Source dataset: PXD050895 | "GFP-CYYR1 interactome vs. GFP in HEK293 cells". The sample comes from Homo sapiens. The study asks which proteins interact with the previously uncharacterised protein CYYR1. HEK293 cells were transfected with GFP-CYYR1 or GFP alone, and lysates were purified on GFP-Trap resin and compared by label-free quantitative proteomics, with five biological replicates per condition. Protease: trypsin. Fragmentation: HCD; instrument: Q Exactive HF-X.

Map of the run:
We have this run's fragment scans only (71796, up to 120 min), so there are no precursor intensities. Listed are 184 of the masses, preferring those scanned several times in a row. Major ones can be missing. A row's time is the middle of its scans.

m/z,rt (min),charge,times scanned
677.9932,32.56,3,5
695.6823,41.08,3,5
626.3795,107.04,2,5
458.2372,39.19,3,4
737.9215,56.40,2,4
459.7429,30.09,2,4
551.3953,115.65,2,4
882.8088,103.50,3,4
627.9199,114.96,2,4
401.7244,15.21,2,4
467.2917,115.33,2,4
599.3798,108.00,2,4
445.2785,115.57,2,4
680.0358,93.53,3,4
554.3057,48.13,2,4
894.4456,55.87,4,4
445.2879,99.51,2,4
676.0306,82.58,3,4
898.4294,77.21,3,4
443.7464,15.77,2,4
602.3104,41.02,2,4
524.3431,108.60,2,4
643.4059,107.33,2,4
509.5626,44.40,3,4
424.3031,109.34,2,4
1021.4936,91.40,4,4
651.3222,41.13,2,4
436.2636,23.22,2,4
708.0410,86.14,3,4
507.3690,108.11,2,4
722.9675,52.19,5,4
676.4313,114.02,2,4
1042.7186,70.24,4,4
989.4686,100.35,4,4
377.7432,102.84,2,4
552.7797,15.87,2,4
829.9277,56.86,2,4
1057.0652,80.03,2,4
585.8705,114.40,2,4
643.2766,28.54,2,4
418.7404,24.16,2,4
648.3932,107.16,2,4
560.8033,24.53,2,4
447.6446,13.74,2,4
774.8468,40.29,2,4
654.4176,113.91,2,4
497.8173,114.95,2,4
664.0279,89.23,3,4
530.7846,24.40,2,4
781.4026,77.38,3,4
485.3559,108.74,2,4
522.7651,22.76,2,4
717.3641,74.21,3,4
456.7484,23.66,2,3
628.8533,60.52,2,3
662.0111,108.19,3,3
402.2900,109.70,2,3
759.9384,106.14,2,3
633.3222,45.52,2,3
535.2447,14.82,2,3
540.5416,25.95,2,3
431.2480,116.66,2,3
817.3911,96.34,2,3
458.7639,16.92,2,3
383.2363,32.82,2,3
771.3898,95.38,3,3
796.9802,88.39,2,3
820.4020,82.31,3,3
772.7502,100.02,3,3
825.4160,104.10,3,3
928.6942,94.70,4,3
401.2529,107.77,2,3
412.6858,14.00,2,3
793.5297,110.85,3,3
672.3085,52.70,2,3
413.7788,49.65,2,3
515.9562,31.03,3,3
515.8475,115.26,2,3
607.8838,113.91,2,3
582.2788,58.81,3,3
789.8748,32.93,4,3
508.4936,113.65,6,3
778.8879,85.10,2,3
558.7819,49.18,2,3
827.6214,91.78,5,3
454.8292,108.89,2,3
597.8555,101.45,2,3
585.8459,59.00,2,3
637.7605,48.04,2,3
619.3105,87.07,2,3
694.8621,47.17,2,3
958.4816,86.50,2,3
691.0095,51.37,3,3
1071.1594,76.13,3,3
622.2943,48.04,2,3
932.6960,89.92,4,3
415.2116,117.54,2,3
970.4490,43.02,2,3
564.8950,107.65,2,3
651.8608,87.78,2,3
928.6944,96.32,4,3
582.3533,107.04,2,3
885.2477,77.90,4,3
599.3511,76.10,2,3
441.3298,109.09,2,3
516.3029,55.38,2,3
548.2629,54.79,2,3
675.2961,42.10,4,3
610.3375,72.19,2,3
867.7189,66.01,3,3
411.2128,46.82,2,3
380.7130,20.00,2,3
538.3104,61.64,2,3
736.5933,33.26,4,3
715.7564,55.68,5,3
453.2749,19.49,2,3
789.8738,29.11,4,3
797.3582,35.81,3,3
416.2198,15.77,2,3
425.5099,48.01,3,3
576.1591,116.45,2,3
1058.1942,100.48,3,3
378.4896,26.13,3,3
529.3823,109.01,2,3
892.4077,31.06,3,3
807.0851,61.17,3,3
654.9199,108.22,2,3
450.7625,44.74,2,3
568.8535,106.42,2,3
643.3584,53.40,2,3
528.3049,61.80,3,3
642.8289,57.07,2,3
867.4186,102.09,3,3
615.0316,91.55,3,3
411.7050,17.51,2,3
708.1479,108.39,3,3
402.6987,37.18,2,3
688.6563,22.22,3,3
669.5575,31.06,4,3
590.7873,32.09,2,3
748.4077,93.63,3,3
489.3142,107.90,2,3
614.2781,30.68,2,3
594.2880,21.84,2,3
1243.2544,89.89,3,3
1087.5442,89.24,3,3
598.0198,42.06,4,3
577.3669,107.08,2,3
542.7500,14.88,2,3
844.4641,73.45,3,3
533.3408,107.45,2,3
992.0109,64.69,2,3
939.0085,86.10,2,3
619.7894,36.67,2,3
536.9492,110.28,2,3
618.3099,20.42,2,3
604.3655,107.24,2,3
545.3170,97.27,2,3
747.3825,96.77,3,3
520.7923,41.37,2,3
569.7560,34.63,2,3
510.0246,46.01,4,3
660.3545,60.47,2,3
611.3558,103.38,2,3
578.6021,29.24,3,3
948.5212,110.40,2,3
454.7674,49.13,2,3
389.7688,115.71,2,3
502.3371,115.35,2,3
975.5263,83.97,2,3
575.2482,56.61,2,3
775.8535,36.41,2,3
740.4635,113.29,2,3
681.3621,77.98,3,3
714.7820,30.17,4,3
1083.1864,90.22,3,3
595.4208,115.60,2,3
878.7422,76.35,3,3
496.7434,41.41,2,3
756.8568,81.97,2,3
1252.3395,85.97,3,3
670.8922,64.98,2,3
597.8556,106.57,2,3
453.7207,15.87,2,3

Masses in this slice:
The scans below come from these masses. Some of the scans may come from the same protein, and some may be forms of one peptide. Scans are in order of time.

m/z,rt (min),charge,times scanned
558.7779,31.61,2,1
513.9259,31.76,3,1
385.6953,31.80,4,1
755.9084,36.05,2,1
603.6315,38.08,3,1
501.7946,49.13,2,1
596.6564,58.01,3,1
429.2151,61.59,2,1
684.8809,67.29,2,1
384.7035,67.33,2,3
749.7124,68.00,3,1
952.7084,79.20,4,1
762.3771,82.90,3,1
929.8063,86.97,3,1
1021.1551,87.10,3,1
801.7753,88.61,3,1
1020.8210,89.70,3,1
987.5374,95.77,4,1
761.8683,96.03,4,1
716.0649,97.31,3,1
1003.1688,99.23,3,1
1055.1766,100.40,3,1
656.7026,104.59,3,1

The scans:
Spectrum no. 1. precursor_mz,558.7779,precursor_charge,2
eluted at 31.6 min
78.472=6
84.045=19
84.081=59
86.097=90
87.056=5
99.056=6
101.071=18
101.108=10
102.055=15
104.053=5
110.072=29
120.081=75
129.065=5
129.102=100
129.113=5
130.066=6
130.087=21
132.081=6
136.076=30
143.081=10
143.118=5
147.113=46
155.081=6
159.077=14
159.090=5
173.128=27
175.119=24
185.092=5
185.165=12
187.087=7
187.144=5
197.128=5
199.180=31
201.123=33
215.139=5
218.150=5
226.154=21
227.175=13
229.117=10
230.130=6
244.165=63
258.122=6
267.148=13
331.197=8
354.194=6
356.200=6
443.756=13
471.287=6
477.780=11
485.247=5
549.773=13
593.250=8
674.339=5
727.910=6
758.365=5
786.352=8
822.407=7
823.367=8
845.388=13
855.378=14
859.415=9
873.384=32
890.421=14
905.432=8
Fragment assignments: y1 +K (147.113) | y2 +P (244.165) | y3 +S (331.197) | y6^2 +RGY (354.194) | y7 +D (822.407) | y8^2 +F (485.247) | b6 (786.352) | b7 +S (873.384) | y1-H2O (129.102) | y1-NH3 (130.087) | y2-H2O (226.154) | b7-H2O (855.378) | a2 (267.148) | a7 (845.388) | parent-H2O^2 (549.773) | K-NH3 immonium (84.081) | K immonium (101.108) | F immonium (120.081) | R immonium (129.113) | Y immonium (136.076)
Candidate: FFDRGYSPK
P(correct): 99%

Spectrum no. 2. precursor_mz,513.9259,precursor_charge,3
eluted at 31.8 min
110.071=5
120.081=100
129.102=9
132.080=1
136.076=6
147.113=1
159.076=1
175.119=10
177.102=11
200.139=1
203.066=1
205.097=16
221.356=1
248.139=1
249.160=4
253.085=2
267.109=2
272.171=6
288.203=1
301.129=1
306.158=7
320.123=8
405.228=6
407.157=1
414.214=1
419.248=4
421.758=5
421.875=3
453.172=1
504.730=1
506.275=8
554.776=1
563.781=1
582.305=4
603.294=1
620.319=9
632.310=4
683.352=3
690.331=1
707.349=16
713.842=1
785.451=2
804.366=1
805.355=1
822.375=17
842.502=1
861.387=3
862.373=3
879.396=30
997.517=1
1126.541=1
Fragment assignments: y1 +R (175.119) | y2 +L (288.203) | y4 +YM (582.305) | y5 +T (683.352) | y8 +ADK (997.517) | y9^2 +E (563.781) | y10^2 +H (632.310) | y10^3 (421.875) | y11^2 +Y (713.842) | b3 +LYH (414.214) | y9-H2O^2 (554.776) | a2 (249.160) | H immonium (110.071) | Y immonium (136.076)
Candidate: LYHEADKTYMLR
P(correct): 90%
Probably mixed in: FGDSNTVMR (2+), giving b2 (205.097) | y2 (306.158) | b3 (320.123) | y3 (405.228) | b4 (407.157) | y4 (506.275) | y5 (620.319) | y6 (707.349) | y7 (822.375) | y8 (879.396)

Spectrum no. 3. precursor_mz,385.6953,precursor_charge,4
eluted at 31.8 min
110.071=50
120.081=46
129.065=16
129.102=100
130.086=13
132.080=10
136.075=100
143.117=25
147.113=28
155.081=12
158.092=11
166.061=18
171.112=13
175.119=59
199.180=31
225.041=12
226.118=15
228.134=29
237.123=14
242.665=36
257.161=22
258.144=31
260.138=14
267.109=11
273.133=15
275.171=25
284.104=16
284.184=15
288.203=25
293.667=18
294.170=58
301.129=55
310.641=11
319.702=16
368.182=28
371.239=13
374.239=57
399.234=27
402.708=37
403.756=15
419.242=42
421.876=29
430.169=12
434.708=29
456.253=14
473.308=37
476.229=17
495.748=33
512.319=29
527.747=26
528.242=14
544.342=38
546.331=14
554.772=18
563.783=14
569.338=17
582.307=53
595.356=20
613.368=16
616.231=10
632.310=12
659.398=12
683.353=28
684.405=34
The same neutral mass as scan 2, in a different charge state and at about the same time. The peaks in common include that scan's y1, y2, y4, y5, y9^2, y10^2 and y10^3.
Fragment assignments: y1 +R (175.119) | y2 +L (288.203) | y3 +M (419.242) | y4 +Y (582.307) | y5 +T (683.353) | y9^2 (563.783) | y10^2 +H (632.310) | y10^3 (421.876) | y11^3 +Y (476.229) | y1-NH3 (158.092) | y9-H2O^2 (554.772) | int(YHE) (430.169) | H immonium (110.071) | Y immonium (136.075)
Candidate: LYHEADKTYMLR
P(correct): 99%
Probably mixed in: IRELTAVVQK (3+), giving y1 (147.113) | y2 (275.171) | y3 (374.239) | b3 (399.234) | y4 (473.308) | b4 (512.319) | y5 (544.342) | b5 (613.368) | b6 (684.405)

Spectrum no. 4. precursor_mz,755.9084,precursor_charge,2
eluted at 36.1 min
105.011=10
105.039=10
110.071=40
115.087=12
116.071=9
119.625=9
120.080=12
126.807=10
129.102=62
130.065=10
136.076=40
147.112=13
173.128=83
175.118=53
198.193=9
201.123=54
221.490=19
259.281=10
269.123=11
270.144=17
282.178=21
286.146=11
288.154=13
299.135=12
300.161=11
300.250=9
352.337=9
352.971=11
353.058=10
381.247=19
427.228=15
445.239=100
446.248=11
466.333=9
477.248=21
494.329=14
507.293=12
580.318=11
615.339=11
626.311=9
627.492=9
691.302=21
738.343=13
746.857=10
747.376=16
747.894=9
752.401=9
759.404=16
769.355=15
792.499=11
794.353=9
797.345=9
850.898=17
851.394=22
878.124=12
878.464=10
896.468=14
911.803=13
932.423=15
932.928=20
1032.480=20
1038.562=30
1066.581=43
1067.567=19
Fragment assignments: y1 +K (147.112) | y5 (445.239) | y7 +GL (615.339) | y8 +H (752.401) | b6 (759.404) | b7 +H (896.468) | b8^2 +G (477.248) | b9 +L (1066.581) | y1-H2O (129.102) | y5-H2O (427.228) | b7-H2O (878.464) | int(PGSG) (299.135) | H immonium (110.071) | F immonium (120.080)
Candidate: NRELFVHGLPGSGK
P(correct): 90%

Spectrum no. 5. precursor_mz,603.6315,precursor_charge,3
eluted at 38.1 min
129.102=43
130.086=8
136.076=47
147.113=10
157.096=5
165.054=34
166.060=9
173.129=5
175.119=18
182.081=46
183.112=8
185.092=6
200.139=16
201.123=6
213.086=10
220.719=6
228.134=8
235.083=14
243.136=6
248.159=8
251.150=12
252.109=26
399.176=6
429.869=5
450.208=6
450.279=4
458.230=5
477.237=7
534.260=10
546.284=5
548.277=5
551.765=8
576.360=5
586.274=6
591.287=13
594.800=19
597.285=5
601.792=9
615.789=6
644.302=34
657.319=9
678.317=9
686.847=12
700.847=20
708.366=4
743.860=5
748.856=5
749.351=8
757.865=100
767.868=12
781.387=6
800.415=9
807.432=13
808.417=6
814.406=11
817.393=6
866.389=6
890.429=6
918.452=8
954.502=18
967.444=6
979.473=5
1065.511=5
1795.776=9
Fragment assignments: y1 +Y (182.081) | b2 +SP (185.092) | b4 +QH (450.208) | b7 +FHR (890.429) | b9^2 +PD (551.765) | b10^2 +Q (615.789) | b11^2 +G (644.302) | b12^2 +I (700.847) | b13^2 +N (757.865) | b14^2 +I (814.406) | b13-H2O^2 (748.856) | b13-NH3^2 (749.351) | a2 (157.096) | Y immonium (136.076)
Candidate: SPQHFHRPDQGINIY
P(correct): 99%

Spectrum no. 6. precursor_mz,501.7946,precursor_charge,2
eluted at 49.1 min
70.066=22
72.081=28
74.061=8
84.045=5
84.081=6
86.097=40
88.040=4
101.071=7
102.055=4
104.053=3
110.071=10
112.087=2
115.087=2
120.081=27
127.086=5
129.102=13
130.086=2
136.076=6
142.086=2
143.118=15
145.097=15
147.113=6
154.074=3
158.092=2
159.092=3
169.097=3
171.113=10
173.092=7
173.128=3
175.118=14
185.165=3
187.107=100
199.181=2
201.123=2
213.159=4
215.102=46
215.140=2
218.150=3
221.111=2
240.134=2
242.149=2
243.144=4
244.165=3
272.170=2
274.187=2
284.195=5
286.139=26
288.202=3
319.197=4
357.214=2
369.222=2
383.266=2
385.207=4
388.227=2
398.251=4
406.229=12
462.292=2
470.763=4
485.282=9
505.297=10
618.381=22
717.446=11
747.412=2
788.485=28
Fragment assignments: y1 +K (147.113) | y2 +A (218.150) | y3 +T (319.197) | y4 +S (406.229) | y5 +V (505.297) | y6 +L (618.381) | y7 +V (717.446) | y8 +A (788.485) | b2 +DV (215.102) | b3 +A (286.139) | b4 +V (385.207) | y1-H2O (129.102) | y1-NH3 (130.086) | y2-NH3 (201.123) | a1 (88.040) | a2 (187.107) | a4 (357.214) | int(VA-CO) (143.118) | int(TA-CO) (145.097) | int(VA) (171.113) | int(TA) (173.092) | int(VL-CO) (185.165) | int(VL) (213.159) | int(AVL) (284.195) | int(VAVL) (383.266) | V immonium (72.081) | T immonium (74.061) | K-NH3 immonium (84.081) | L/I immonium (86.097)
Candidate: DVAVLVSTAK
P(correct): 99%

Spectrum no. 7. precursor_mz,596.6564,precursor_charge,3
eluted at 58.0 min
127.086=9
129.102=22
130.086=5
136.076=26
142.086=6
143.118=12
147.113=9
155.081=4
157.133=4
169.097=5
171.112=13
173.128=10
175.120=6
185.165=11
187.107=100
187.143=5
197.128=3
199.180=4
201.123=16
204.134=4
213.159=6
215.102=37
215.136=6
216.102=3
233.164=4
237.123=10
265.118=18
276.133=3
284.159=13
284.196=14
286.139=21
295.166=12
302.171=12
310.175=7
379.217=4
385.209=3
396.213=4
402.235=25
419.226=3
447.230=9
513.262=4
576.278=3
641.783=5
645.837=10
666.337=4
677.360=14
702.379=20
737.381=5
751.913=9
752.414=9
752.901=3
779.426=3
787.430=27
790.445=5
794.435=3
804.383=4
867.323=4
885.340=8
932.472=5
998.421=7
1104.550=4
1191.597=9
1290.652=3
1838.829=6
Relative to scan 6, this peptide measures about 785.37 Da heavier. The peaks in common include that scan's b2, b3, b4 and y1. Shifted by that mass: scan 6's y4 to 1191.597 (y10 here), y5 to 1290.652 (y11 here).
Fragment assignments: y1 +K (147.113) | y2 +Y (310.175) | y3 +H (447.230) | y4 +E (576.278) | y6 +EV (804.383) | y7 +K (932.472) | y10 +STA (1191.597) | y11 +V (1290.652) | y11^2 (645.837) | y12^2 +L (702.379) | y13^2 +V (751.913) | y14^2 +A (787.430) | b2 +DV (215.102) | b3 +A (286.139) | b4 +V (385.209) | y1-H2O (129.102) | y1-NH3 (130.086) | a2 (187.107) | int(VA-CO) (143.118) | int(VA) (171.112) | int(VL-CO) (185.165) | int(VL) (213.159) | int(AVL) (284.196) | Y immonium (136.076) | y13^2 iso1 (752.414)
Candidate: DVAVLVSTAKEVEHYK
P(correct): 99%

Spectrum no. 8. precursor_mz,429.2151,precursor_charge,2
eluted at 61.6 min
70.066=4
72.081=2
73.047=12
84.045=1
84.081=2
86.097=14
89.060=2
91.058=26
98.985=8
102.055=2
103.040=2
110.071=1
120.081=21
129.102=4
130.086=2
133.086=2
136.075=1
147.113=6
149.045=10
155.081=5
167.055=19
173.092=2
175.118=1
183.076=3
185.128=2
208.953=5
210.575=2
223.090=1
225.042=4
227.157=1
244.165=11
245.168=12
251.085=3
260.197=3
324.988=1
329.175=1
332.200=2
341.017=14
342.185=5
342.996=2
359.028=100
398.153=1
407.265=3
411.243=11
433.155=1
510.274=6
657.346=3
Fragment assignments: y1 +K (147.113) | y2 +L (260.197) | y3 +F (407.265) | y4 +C (510.274) | y5 +F (657.346) | y5^2 (329.175) | y1-H2O (129.102) | y1-NH3 (130.086) | b2-H2O (183.076) | b4-H2O (433.155) | a1 (102.055) | a2 (173.092) | E-H2O immonium (84.045) | K-NH3 immonium (84.081) | L/I immonium (86.097) | F immonium (120.081)
Candidate: EAFCFLK
P(correct): 99%

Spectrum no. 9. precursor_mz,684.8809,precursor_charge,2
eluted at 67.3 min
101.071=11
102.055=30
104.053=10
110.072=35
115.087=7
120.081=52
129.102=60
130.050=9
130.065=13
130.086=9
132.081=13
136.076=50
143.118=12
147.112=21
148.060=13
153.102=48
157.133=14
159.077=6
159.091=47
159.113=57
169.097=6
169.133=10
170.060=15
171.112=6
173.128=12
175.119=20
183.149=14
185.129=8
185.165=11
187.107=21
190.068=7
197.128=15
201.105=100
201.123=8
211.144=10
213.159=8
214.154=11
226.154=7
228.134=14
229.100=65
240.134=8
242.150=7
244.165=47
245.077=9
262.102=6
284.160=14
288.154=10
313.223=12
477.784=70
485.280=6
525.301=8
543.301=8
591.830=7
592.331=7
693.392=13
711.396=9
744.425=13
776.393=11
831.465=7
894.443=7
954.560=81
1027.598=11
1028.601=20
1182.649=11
Fragment assignments: y1 +K (147.112) | y2 +P (244.165) | y7 (744.425) | y9 +PL (954.560) | y9^2 (477.784) | y10^2 +M (543.301) | y11 +P (1182.649) | y11^2 (591.830) | b2 +SV (187.107) | b3 +P (284.160) | y1-H2O (129.102) | y1-NH3 (130.086) | y2-H2O (226.154) | b2-H2O (169.097) | a2 (159.113) | int(PLSNI) (525.301) | M immonium (104.053) | y11^2 iso1 (592.331)
Candidate: SVPMPLSNISVPK
P(correct): 99%

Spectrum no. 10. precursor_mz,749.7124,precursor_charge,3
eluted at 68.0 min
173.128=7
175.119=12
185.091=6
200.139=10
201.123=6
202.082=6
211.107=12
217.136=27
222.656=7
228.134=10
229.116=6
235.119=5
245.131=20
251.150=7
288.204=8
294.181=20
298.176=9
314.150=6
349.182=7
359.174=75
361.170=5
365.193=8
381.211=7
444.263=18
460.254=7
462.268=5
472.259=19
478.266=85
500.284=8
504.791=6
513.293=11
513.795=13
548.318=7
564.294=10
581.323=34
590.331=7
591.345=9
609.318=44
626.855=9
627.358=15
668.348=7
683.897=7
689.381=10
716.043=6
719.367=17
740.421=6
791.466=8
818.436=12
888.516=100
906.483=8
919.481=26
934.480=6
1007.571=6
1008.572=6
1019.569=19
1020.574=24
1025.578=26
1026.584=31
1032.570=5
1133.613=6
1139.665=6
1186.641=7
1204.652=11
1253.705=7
Fragment assignments: y1 +R (175.119) | y3 +SS (349.182) | y4 +L (462.268) | y5 +Q (590.331) | y6 +E (719.367) | y7 +V (818.436) | y8 +T (919.481) | y9 +L (1032.570) | y10 +T (1133.613) | y11 +A (1204.652) | b2 +NS (202.082) | y11-H2O (1186.641)
Candidate: NSPNSGQSSALATLTVEQLSSR
P(correct): 99%
Probably mixed in: MLNIHPSLLPSFK (2+), giving b2 (245.131) | y2 (294.181) | b3 (359.174) | y3 (381.211) | b4 (472.259) | y4 (478.266) | y5 (591.345) | b5 (609.318) | y7 (791.466) | y8 (888.516) | b8 (906.483) | b9 (1019.569) | y9 (1025.578)

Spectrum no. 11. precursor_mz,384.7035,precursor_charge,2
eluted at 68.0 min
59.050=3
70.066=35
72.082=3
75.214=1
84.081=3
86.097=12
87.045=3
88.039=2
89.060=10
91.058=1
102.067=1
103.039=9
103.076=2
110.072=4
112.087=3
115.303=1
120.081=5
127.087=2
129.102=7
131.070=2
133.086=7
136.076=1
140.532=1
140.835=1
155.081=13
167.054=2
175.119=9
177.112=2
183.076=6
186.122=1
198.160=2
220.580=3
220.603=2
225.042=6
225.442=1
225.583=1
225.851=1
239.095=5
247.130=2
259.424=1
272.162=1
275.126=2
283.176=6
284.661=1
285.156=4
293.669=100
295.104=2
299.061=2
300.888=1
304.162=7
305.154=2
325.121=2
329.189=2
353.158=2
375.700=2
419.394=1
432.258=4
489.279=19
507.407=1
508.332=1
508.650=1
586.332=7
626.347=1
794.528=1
Fragment assignments: none
Candidate: unknown

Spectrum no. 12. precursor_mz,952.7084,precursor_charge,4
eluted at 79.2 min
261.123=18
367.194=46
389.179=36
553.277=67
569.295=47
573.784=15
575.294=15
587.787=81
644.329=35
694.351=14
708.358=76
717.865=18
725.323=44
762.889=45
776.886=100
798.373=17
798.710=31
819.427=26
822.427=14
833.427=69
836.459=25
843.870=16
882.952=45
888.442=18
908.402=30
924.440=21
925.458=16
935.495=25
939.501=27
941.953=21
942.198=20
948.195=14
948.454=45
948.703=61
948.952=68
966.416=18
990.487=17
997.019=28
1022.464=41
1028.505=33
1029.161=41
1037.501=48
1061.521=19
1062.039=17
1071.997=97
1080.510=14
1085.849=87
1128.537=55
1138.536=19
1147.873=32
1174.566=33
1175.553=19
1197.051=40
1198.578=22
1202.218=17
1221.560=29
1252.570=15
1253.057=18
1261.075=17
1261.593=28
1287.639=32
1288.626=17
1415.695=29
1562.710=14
Fragment assignments: y3 +YGK (367.194) | y4 +W (553.277) | y6 +GD (725.323) | y14^2 (843.870) | y15^2 +E (908.402) | y17^2 +ID (1022.464) | y18^2 +V (1071.997) | y19^2 +I (1128.537) | y20^2 +H (1197.051) | y20^3 (798.373) | y21^2 +Q (1261.075) | y23^3 +HI (924.440) | b8 (1037.501) | b9 +H (1174.566) | b9^2 (587.787) | b10 +I (1287.639) | b10^2 (644.329) | b11 +Q (1415.695) | b11^2 (708.358) | b12^2 +H (776.886) | b13^2 +I (833.427) | b14^2 +V (882.952) | b15^2 +I (939.501) | b16^2 +D (997.019) | b17^2 +E (1061.521) | b25^3 (1028.505) | b27^3 +GD (1085.849) | b28^3 +W (1147.873) | b29^3 +Y (1202.218) | y21-NH3^2 (1252.570) | parent-H2O^4 (948.195) | parent-NH3^4 (948.454) | y20^3 iso1 (798.710) | parent-NH3^4 iso1 (948.703) | parent-NH3^4 iso2 (948.952)
Candidate: TFLRENFEHIQHIVIDEAQNFRTEDGDWYGK
P(correct): 90%

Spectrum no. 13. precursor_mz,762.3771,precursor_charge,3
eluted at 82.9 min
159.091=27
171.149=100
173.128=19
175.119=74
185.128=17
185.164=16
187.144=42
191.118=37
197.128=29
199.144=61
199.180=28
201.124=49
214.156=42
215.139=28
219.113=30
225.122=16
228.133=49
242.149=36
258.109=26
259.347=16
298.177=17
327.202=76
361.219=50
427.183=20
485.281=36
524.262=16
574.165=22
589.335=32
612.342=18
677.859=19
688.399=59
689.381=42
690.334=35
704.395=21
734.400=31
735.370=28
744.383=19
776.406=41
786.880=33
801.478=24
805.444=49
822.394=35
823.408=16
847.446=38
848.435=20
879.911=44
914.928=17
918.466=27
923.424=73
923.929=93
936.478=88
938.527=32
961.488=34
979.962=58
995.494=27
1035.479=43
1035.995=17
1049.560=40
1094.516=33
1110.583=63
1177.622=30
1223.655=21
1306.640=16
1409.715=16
Fragment assignments: y1 +R (175.119) | y3 +SV (361.219) | y5 +LD (589.335) | y6 +V (688.399) | y7 +I (801.478) | y8 +H (938.527) | y10 +GD (1110.583) | y11 +L (1223.655) | y11^2 (612.342) | y12^2 +M (677.859) | y13^2 +D (735.370) | y14^2 +C (786.880) | y15^2 +A (822.394) | y16^2 +D (879.911) | y17^2 +S (923.424) | y18^2 +L (979.962) | b2 +VV (199.144) | b3 +Q (327.202) | y17-NH3^2 (914.928) | y19-NH3^2 (1035.479) | a2 (171.149) | int(LS-CO) (173.128) | int(LS) (201.124) | int(QL-CO) (214.156) | int(VQ) (228.133) | int(QL) (242.149) | y17^2 iso1 (923.929)
Candidate: VVQLSDACDMLGDHIVLDSVR
P(correct): 99%

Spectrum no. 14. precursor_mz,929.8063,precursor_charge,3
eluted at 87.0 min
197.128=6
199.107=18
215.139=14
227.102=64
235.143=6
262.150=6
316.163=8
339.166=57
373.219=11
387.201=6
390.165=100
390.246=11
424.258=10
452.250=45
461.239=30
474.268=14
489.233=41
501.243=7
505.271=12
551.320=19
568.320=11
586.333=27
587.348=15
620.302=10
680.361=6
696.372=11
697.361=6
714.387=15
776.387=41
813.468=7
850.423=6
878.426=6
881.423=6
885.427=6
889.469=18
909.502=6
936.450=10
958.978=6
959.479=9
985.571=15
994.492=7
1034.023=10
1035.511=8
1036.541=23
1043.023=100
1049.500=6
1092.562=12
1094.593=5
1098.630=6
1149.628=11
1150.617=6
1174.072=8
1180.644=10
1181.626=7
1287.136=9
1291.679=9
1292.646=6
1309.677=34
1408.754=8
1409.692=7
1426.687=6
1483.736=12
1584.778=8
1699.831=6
Fragment assignments: y2 +SR (262.150) | y3 +K (390.246) | y4 +D (505.271) | y5 +D (620.302) | y7 +GV (776.387) | y8 +I (889.469) | y9 +F (1036.541) | y10 +L (1149.628) | y14 (1483.736) | y15 +T (1584.778) | y18^2 +FAN (958.978) | y19^2 +A (994.492) | y20^2 +P (1043.023) | y21^2 +V (1092.562) | y22^2 +Y (1174.072) | y24^2 +PE (1287.136) | b2 +TI (215.139) | y3-NH3 (373.219) | y13-NH3 (1409.692) | y20-H2O^2 (1034.023) | b2-H2O (197.128) | int(PAF) (316.163) | int(PAFA) (387.201) | int(PEY) (390.165) | int(PEYV) (489.233) | int(PAFAN) (501.243) | y18^2 iso1 (959.479)
Candidate: TIPEYVPAFANTGGGYLFIGVDDKSR
P(correct): 99%

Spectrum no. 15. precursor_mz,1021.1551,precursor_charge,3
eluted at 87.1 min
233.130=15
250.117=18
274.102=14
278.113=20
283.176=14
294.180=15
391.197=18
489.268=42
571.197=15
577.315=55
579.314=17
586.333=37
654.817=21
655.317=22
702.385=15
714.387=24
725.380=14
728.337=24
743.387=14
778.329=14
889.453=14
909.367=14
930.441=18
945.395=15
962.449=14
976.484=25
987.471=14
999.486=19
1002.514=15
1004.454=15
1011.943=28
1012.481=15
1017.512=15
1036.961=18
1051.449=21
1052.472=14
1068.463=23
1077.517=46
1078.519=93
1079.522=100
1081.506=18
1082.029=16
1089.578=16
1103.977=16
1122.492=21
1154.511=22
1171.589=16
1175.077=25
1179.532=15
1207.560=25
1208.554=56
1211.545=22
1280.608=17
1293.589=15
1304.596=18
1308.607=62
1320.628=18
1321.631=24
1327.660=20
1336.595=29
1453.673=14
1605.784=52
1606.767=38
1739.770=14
Fragment assignments: y10 (1211.545) | y11 +P (1308.607) | y14 +PSL (1605.784) | b3 +SAD (274.102) | b7 (743.387) | b11 (1171.589) | b12^2 +H (654.817) | b13^2 +M(+15.99) (728.337) | y21-NH3^2 (1207.560) | b7-H2O (725.380) | parent-CH4SO^3 (999.486) | b12^2 iso1 (655.317)
Candidate: SADVEKLADELHM(+15.99)PSLPEMMFGDNVLR with an M+1 precursor
P(correct): 80%
Lower-ranked matches: something else, 20%

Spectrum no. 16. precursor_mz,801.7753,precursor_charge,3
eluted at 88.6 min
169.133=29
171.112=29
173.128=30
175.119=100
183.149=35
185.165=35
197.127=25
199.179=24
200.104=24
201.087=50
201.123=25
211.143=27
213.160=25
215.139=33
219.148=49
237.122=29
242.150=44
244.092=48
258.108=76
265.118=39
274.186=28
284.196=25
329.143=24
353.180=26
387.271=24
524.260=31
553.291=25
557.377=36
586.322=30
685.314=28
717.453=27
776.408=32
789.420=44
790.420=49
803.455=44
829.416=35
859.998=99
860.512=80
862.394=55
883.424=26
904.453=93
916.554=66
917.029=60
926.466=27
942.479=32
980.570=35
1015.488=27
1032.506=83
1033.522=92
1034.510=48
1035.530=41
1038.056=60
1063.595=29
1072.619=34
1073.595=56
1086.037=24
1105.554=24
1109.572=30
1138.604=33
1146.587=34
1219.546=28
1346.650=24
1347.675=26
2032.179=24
Fragment assignments: y6 (717.453) | y9 +QQV (1072.619) | y13^2 (803.455) | y14^2 +I (859.998) | y15^2 +I (916.554) | y16^2 +Q (980.570) | y18^2 +AD (1073.595) | b3 +GAE (258.108) | b4 +A (329.143) | b7 +DQI (685.314)
Candidate: GAEADQIIEYLKQQVSLLKEK
P(correct): 90%

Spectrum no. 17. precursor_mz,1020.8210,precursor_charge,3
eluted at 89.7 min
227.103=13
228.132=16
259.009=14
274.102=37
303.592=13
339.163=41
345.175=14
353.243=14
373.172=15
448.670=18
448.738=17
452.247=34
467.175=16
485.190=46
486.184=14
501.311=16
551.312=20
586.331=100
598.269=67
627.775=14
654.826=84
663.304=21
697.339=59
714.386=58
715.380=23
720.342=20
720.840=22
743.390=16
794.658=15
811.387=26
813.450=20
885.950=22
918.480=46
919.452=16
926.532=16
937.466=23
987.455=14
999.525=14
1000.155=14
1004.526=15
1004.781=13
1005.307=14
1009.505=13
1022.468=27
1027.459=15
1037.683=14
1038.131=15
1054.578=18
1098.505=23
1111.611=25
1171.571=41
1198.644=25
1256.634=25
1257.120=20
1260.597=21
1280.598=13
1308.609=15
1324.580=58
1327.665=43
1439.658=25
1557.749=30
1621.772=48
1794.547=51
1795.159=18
Fragment assignments: y4 (501.311) | y9 (1098.505) | y11 +PE (1324.580) | y14 +PSL (1621.772) | y14^2 (811.387) | b3 +SAD (274.102) | b4 +V (373.172) | b7 +EKL (743.390) | b11 (1171.571) | b12^2 +H (654.826) | b13 +M (1439.658) | b13^2 (720.342) | b23^2 (1280.598) | y11-CH4SO (1260.597) | a4 (345.175) | b13^2 iso1 (720.840)
Candidate: SADVEKLADELHMPSLPEMM(+15.99)FGDNVLR
P(correct): 55%
Lower-ranked matches: SADVEKLADELHMPSLPEM(+15.99)MFGDNVLR, 35%
The doubt is over which residue is modified.

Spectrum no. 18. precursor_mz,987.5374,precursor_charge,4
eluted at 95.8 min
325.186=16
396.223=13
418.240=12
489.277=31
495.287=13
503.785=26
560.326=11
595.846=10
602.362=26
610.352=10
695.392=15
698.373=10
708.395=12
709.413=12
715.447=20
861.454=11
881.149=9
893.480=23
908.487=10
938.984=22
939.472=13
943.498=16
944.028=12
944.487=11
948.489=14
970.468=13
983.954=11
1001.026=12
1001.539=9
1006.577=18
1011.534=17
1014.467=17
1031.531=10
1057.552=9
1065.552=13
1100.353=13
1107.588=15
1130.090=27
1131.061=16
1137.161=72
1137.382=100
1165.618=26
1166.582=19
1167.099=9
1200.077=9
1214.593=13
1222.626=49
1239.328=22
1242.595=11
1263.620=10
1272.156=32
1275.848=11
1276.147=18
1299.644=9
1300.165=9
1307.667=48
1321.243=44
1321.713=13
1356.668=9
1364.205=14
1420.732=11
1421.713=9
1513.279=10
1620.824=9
Fragment assignments: y7 (861.454) | y8 +S (948.489) | y17^2 (1001.026) | y18^2 +E (1065.552) | y19^2 +E (1130.090) | y20^2 +A (1165.618) | y21^2 +N (1222.626) | y22^2 +V (1272.156) | y23^2 +A (1307.667) | y24^2 +L (1364.205) | y25^2 +L (1420.732) | y27^2 +GQ (1513.279) | b6 (610.352) | b7 +V (709.413) | b11 (1107.588) | y22-NH3^2 (1263.620) | b25-NH3^2 (1321.713) | int(PVQ) (325.186) | int(PVQA) (396.223) | int(PVQAV) (495.287)
Candidate: ITPVQAVNVGQLLAVNAEEDAWLRAQVISTEENKIK
P(correct): 90%

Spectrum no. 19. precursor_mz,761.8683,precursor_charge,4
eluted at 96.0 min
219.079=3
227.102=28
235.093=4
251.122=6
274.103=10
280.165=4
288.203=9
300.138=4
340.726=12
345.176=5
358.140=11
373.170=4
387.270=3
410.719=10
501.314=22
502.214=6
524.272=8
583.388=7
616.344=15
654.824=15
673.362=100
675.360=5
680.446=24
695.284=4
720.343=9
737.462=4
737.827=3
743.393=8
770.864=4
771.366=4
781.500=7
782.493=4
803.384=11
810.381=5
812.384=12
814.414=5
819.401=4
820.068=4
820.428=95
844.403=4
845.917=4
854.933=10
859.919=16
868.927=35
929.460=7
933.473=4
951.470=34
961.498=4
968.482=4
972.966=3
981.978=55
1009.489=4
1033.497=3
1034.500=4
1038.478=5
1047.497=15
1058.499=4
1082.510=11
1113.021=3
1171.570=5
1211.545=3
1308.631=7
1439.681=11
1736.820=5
Fragment assignments: y2 +LR (288.203) | y3 +V (387.270) | y4 +N (501.314) | y5 +D (616.344) | y6 +G (673.362) | y7 +F (820.428) | y7^2 (410.719) | y8 +M (951.470) | y9 +M (1082.510) | y10 +E (1211.545) | y14^2 (803.384) | b3 +SAD (274.103) | b4 +V (373.170) | b5 +E (502.214) | b7 +KL (743.393) | b9 +AD (929.460) | b10 +E (1058.499) | b11 +L (1171.570) | b12 +H (1308.631) | b12^2 (654.824) | b13 +M (1439.681) | b13^2 (720.343) | b15^2 +PS (812.384) | b16^2 +L (868.927) | b18^2 +PE (981.978) | b19^2 +M (1047.497) | b20^2 +M (1113.021) | b22^3 +FG (810.381) | b16-H2O^2 (859.919) | b18-H2O^2 (972.966) | b19-H2O^2 (1038.478) | a4 (345.176) | int(PE) (227.102) | int(PEM) (358.140) | int(PSLPE) (524.272)
Candidate: SADVEKLADELHMPSLPEMMFGDNVLR
P(correct): 99%

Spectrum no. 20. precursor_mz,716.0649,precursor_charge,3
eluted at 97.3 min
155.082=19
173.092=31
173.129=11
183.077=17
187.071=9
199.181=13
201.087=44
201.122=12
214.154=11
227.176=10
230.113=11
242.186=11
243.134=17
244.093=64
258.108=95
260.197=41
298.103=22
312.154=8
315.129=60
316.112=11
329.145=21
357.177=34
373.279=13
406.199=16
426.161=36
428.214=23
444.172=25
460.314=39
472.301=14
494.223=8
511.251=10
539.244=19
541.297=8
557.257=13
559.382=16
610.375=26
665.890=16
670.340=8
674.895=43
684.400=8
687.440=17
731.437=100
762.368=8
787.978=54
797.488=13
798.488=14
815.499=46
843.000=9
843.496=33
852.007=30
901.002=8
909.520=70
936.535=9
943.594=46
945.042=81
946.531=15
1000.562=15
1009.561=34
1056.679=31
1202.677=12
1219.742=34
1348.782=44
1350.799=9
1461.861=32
Relative to scan 16, the neutral mass is about 257.13 Da lighter. The peaks in common include that scan's b3 and b4. Shifted by that mass, divided by the ion's charge: that scan's y6 to 460.314 (y4 here), y9 to 815.499 (y7 here), y13^2 to 674.895 (y11^2 here), y14^2 to 731.437 (y12^2 here), y15^2 to 787.978 (y13^2 here).
Fragment assignments: y2 +LK (260.197) | y3 +L (373.279) | y4 +S (460.314) | y5 +V (559.382) | y6 +Q (687.440) | y7 +Q (815.499) | y8 +K (943.594) | y8^2 (472.301) | y9 +L (1056.679) | y10 +Y (1219.742) | y10^2 (610.375) | y11 +E (1348.782) | y11^2 (674.895) | y12 +I (1461.861) | y12^2 (731.437) | y13^2 +I (787.978) | y14^2 +Q (852.007) | y15^2 +D (909.520) | y16^2 +A (945.042) | y17^2 +E (1009.561) | b3 +GAE (258.108) | b4 +A (329.145) | b5 +D (444.172) | y2-H2O (242.186) | y7-H2O (797.488) | y11-H2O^2 (665.890) | y14-H2O^2 (843.000) | y14-NH3^2 (843.496) | y15-NH3^2 (901.002) | y16-NH3^2 (936.535) | y17-H2O^2 (1000.562) | b5-H2O (426.161) | a3 (230.113) | int(AE-CO) (173.092) | int(SL-CO) (173.129) | int(AE-H2O) (183.077) | int(AD) (187.071) | int(II-CO) (199.181) | int(AE) (201.087) | int(SL) (201.122) | int(II) (227.176) | int(IE) (243.134) | int(DQ) (244.093) | int(EAD-H2O) (298.103) | int(ADQ) (315.129) | int(EAD) (316.112) | int(DQI) (357.177) | int(IEY) (406.199) | int(ADQI) (428.214)
Candidate: GAEADQIIEYLKQQVSLLK
P(correct): 99%

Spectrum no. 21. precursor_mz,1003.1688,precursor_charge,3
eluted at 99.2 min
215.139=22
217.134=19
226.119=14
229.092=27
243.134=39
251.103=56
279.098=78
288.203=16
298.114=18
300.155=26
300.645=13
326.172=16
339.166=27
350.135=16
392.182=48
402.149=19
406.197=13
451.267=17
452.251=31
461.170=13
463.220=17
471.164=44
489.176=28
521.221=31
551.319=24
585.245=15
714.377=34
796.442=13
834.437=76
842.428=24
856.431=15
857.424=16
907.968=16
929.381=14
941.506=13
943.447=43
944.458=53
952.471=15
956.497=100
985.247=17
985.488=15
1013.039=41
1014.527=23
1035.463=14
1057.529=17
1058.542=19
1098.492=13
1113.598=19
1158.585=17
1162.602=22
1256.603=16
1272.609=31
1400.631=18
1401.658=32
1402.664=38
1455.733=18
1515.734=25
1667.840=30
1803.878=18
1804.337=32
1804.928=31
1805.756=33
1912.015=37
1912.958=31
Fragment assignments: y8 (1014.527) | y9 +V (1113.598) | y14^2 (834.437) | y15^2 +F (907.968) | y16^2 +P (956.497) | y17^2 +L (1013.039) | y20^2 +GEI (1162.602) | b2 +DY (279.098) | b3 +L (392.182) | b4 +E (521.221) | a2 (251.103) | int(GEI) (300.155) | int(EYG) (350.135) | int(YLE) (406.197) | int(LEYG) (463.220)
Candidate: DYLEYGEILPFPESQLVEFKQFSTK
P(correct): 90%

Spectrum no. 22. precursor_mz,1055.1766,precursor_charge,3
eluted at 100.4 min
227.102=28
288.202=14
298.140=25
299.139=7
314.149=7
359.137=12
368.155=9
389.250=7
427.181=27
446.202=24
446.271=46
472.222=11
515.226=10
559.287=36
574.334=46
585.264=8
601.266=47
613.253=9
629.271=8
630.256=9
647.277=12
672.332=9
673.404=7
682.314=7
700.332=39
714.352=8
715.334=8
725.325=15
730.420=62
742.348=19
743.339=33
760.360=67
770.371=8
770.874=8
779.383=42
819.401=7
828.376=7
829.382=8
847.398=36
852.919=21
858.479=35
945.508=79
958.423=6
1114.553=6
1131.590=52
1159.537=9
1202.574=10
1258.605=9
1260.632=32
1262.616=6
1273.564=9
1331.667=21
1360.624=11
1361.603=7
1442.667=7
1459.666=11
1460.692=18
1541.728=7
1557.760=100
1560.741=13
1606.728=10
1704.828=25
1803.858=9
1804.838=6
Fragment assignments: y2 +LR (288.202) | y3 +T (389.250) | y4 +G (446.271) | y5 +Q (574.334) | y6 +V (673.404) | y7 +G (730.420) | y8 +Q (858.479) | y9 +S (945.508) | y10 +W (1131.590) | y11 +E (1260.632) | y12 +A (1331.667) | y14 +PE (1557.760) | y14^2 (779.383) | y15 +F (1704.828) | y15^2 (852.919) | y22^2 (1202.574) | b6 (647.277) | b7 +I (760.360) | b13 (1360.624) | y10-NH3 (1114.553) | y14-NH3^2 (770.874) | b4-H2O (368.155) | b5-H2O (515.226) | b6-H2O (629.271) | b6-NH3 (630.256) | b7-H2O (742.348) | b7-NH3 (743.339) | b14-NH3 (1442.667) | int(PE) (227.102) | int(PEA) (298.140) | int(PTGC) (359.137) | int(PEAE) (427.181) | int(NPSF) (446.202) | int(PTGCL) (472.222) | int(PSFNI) (559.287) | int(PTGCLE) (601.266)
Candidate: SNPSFNIPTGCLEVFPEAEWSQGVQGTLR
P(correct): 99%

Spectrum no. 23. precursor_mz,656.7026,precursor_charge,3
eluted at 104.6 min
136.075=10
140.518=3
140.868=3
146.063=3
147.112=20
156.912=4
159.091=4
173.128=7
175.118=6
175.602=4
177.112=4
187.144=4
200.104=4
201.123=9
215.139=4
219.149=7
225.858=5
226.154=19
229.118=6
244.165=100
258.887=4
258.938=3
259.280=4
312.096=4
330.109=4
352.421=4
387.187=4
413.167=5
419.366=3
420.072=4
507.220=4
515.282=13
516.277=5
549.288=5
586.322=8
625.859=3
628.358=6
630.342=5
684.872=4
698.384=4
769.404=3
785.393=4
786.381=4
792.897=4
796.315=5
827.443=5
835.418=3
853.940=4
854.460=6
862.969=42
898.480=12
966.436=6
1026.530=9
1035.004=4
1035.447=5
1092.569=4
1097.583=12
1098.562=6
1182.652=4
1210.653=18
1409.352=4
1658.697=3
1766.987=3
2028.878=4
Fragment assignments: y1 +K (147.112) | y2 +P (244.165) | y6 (630.342) | b6 (785.393) | b7 +I (898.480) | b8 +Q (1026.530) | b9 +A (1097.583) | b9^2 (549.288) | b10 +L (1210.653) | b12^2 +KG (698.384) | b15^2 +TID (862.969) | y2-H2O (226.154) | b15-NH3^2 (854.460) | a1 (146.063) | a10 (1182.652) | int(TI-CO) (187.144) | int(QA) (200.104) | int(DL-CO) (201.123) | int(TI) (215.139) | int(DL) (229.118) | int(GTID) (387.187)
Candidate: (+42.01)-MDLNRIIQALKGTIDPK
P(correct): 99%

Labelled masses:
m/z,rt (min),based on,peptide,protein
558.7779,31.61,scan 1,FFDRGYSPK,SLFN11
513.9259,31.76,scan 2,LYHEADKTYMLR,TIPRL
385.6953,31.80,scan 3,LYHEADKTYMLR,TIPRL
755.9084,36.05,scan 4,NRELFVHGLPGSGK,SLFN11 (or a close relative)
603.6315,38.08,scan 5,SPQHFHRPDQGINIY,a variant or close relative of ABLIM1
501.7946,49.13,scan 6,DVAVLVSTAK,SLFN11
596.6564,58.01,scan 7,DVAVLVSTAKEVEHYK,SLFN11
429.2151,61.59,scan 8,EAFCFLK,SLFN11
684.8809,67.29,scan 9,SVPMPLSNISVPK,GLCCI1
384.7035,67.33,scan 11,unlabelled,-
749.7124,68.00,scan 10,NSPNSGQSSALATLTVEQLSSR,GLCCI1
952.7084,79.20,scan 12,TFLRENFEHIQHIVIDEAQNFRTEDGDWYGK,SLFN11
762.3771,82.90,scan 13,VVQLSDACDMLGDHIVLDSVR,SLFN11
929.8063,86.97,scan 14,TIPEYVPAFANTGGGYLFIGVDDKSR,SLFN11
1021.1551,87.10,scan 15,SADVEKLADELHM(+15.99)PSLPEMMFGDNVLR with an M+1 precursor (uncertain),"TIPRL, if the peptide is right"
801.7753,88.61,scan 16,GAEADQIIEYLKQQVSLLKEK,AIMP1
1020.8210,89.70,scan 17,SADVEKLADELHMPSLPEMM(+15.99)FGDNVLR (site uncertain),TIPRL
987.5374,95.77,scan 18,ITPVQAVNVGQLLAVNAEEDAWLRAQVISTEENKIK,TDRD7
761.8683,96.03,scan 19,SADVEKLADELHMPSLPEMMFGDNVLR,TIPRL
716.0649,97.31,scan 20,GAEADQIIEYLKQQVSLLK,AIMP1
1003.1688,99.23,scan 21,DYLEYGEILPFPESQLVEFKQFSTK,SLFN11
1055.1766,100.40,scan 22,SNPSFNIPTGCLEVFPEAEWSQGVQGTLR,SLFN11
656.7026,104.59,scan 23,(+42.01)-MDLNRIIQALKGTIDPK,IPO8

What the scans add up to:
- Scans 1, 4, 6, 7, 8, 12, 13, 14, 21 and 22: 10 peptides of Schlafen family member 11 (SLFN11, Q7Z7L1). These scans cover residues 147-153, 197-221, 230-255, 592-605, 653-683, 750-778, 799-823 and 835-855 of its 901 residues. 1 of the peptides could also come from a close relative.
- Scans 2, 3, 17 and 19: 2 peptides of TIP41-like protein (TIPRL, O75663). These scans cover residues 30-56 and 201-212 of its 272 residues. Scan 15 may belong here too.
- Scans 9 and 10: 2 peptides of Glucocorticoid-induced transcript 1 protein (GLCCI1, Q86VQ1). These scans cover residues 277-289 and 479-500 of its 547 residues.
- Scans 16 and 20: 2 peptides of Aminoacyl tRNA synthase complex-interacting multifunctional protein 1 (AIMP1, Q12904). These scans cover residues 15-35 of its 312 residues.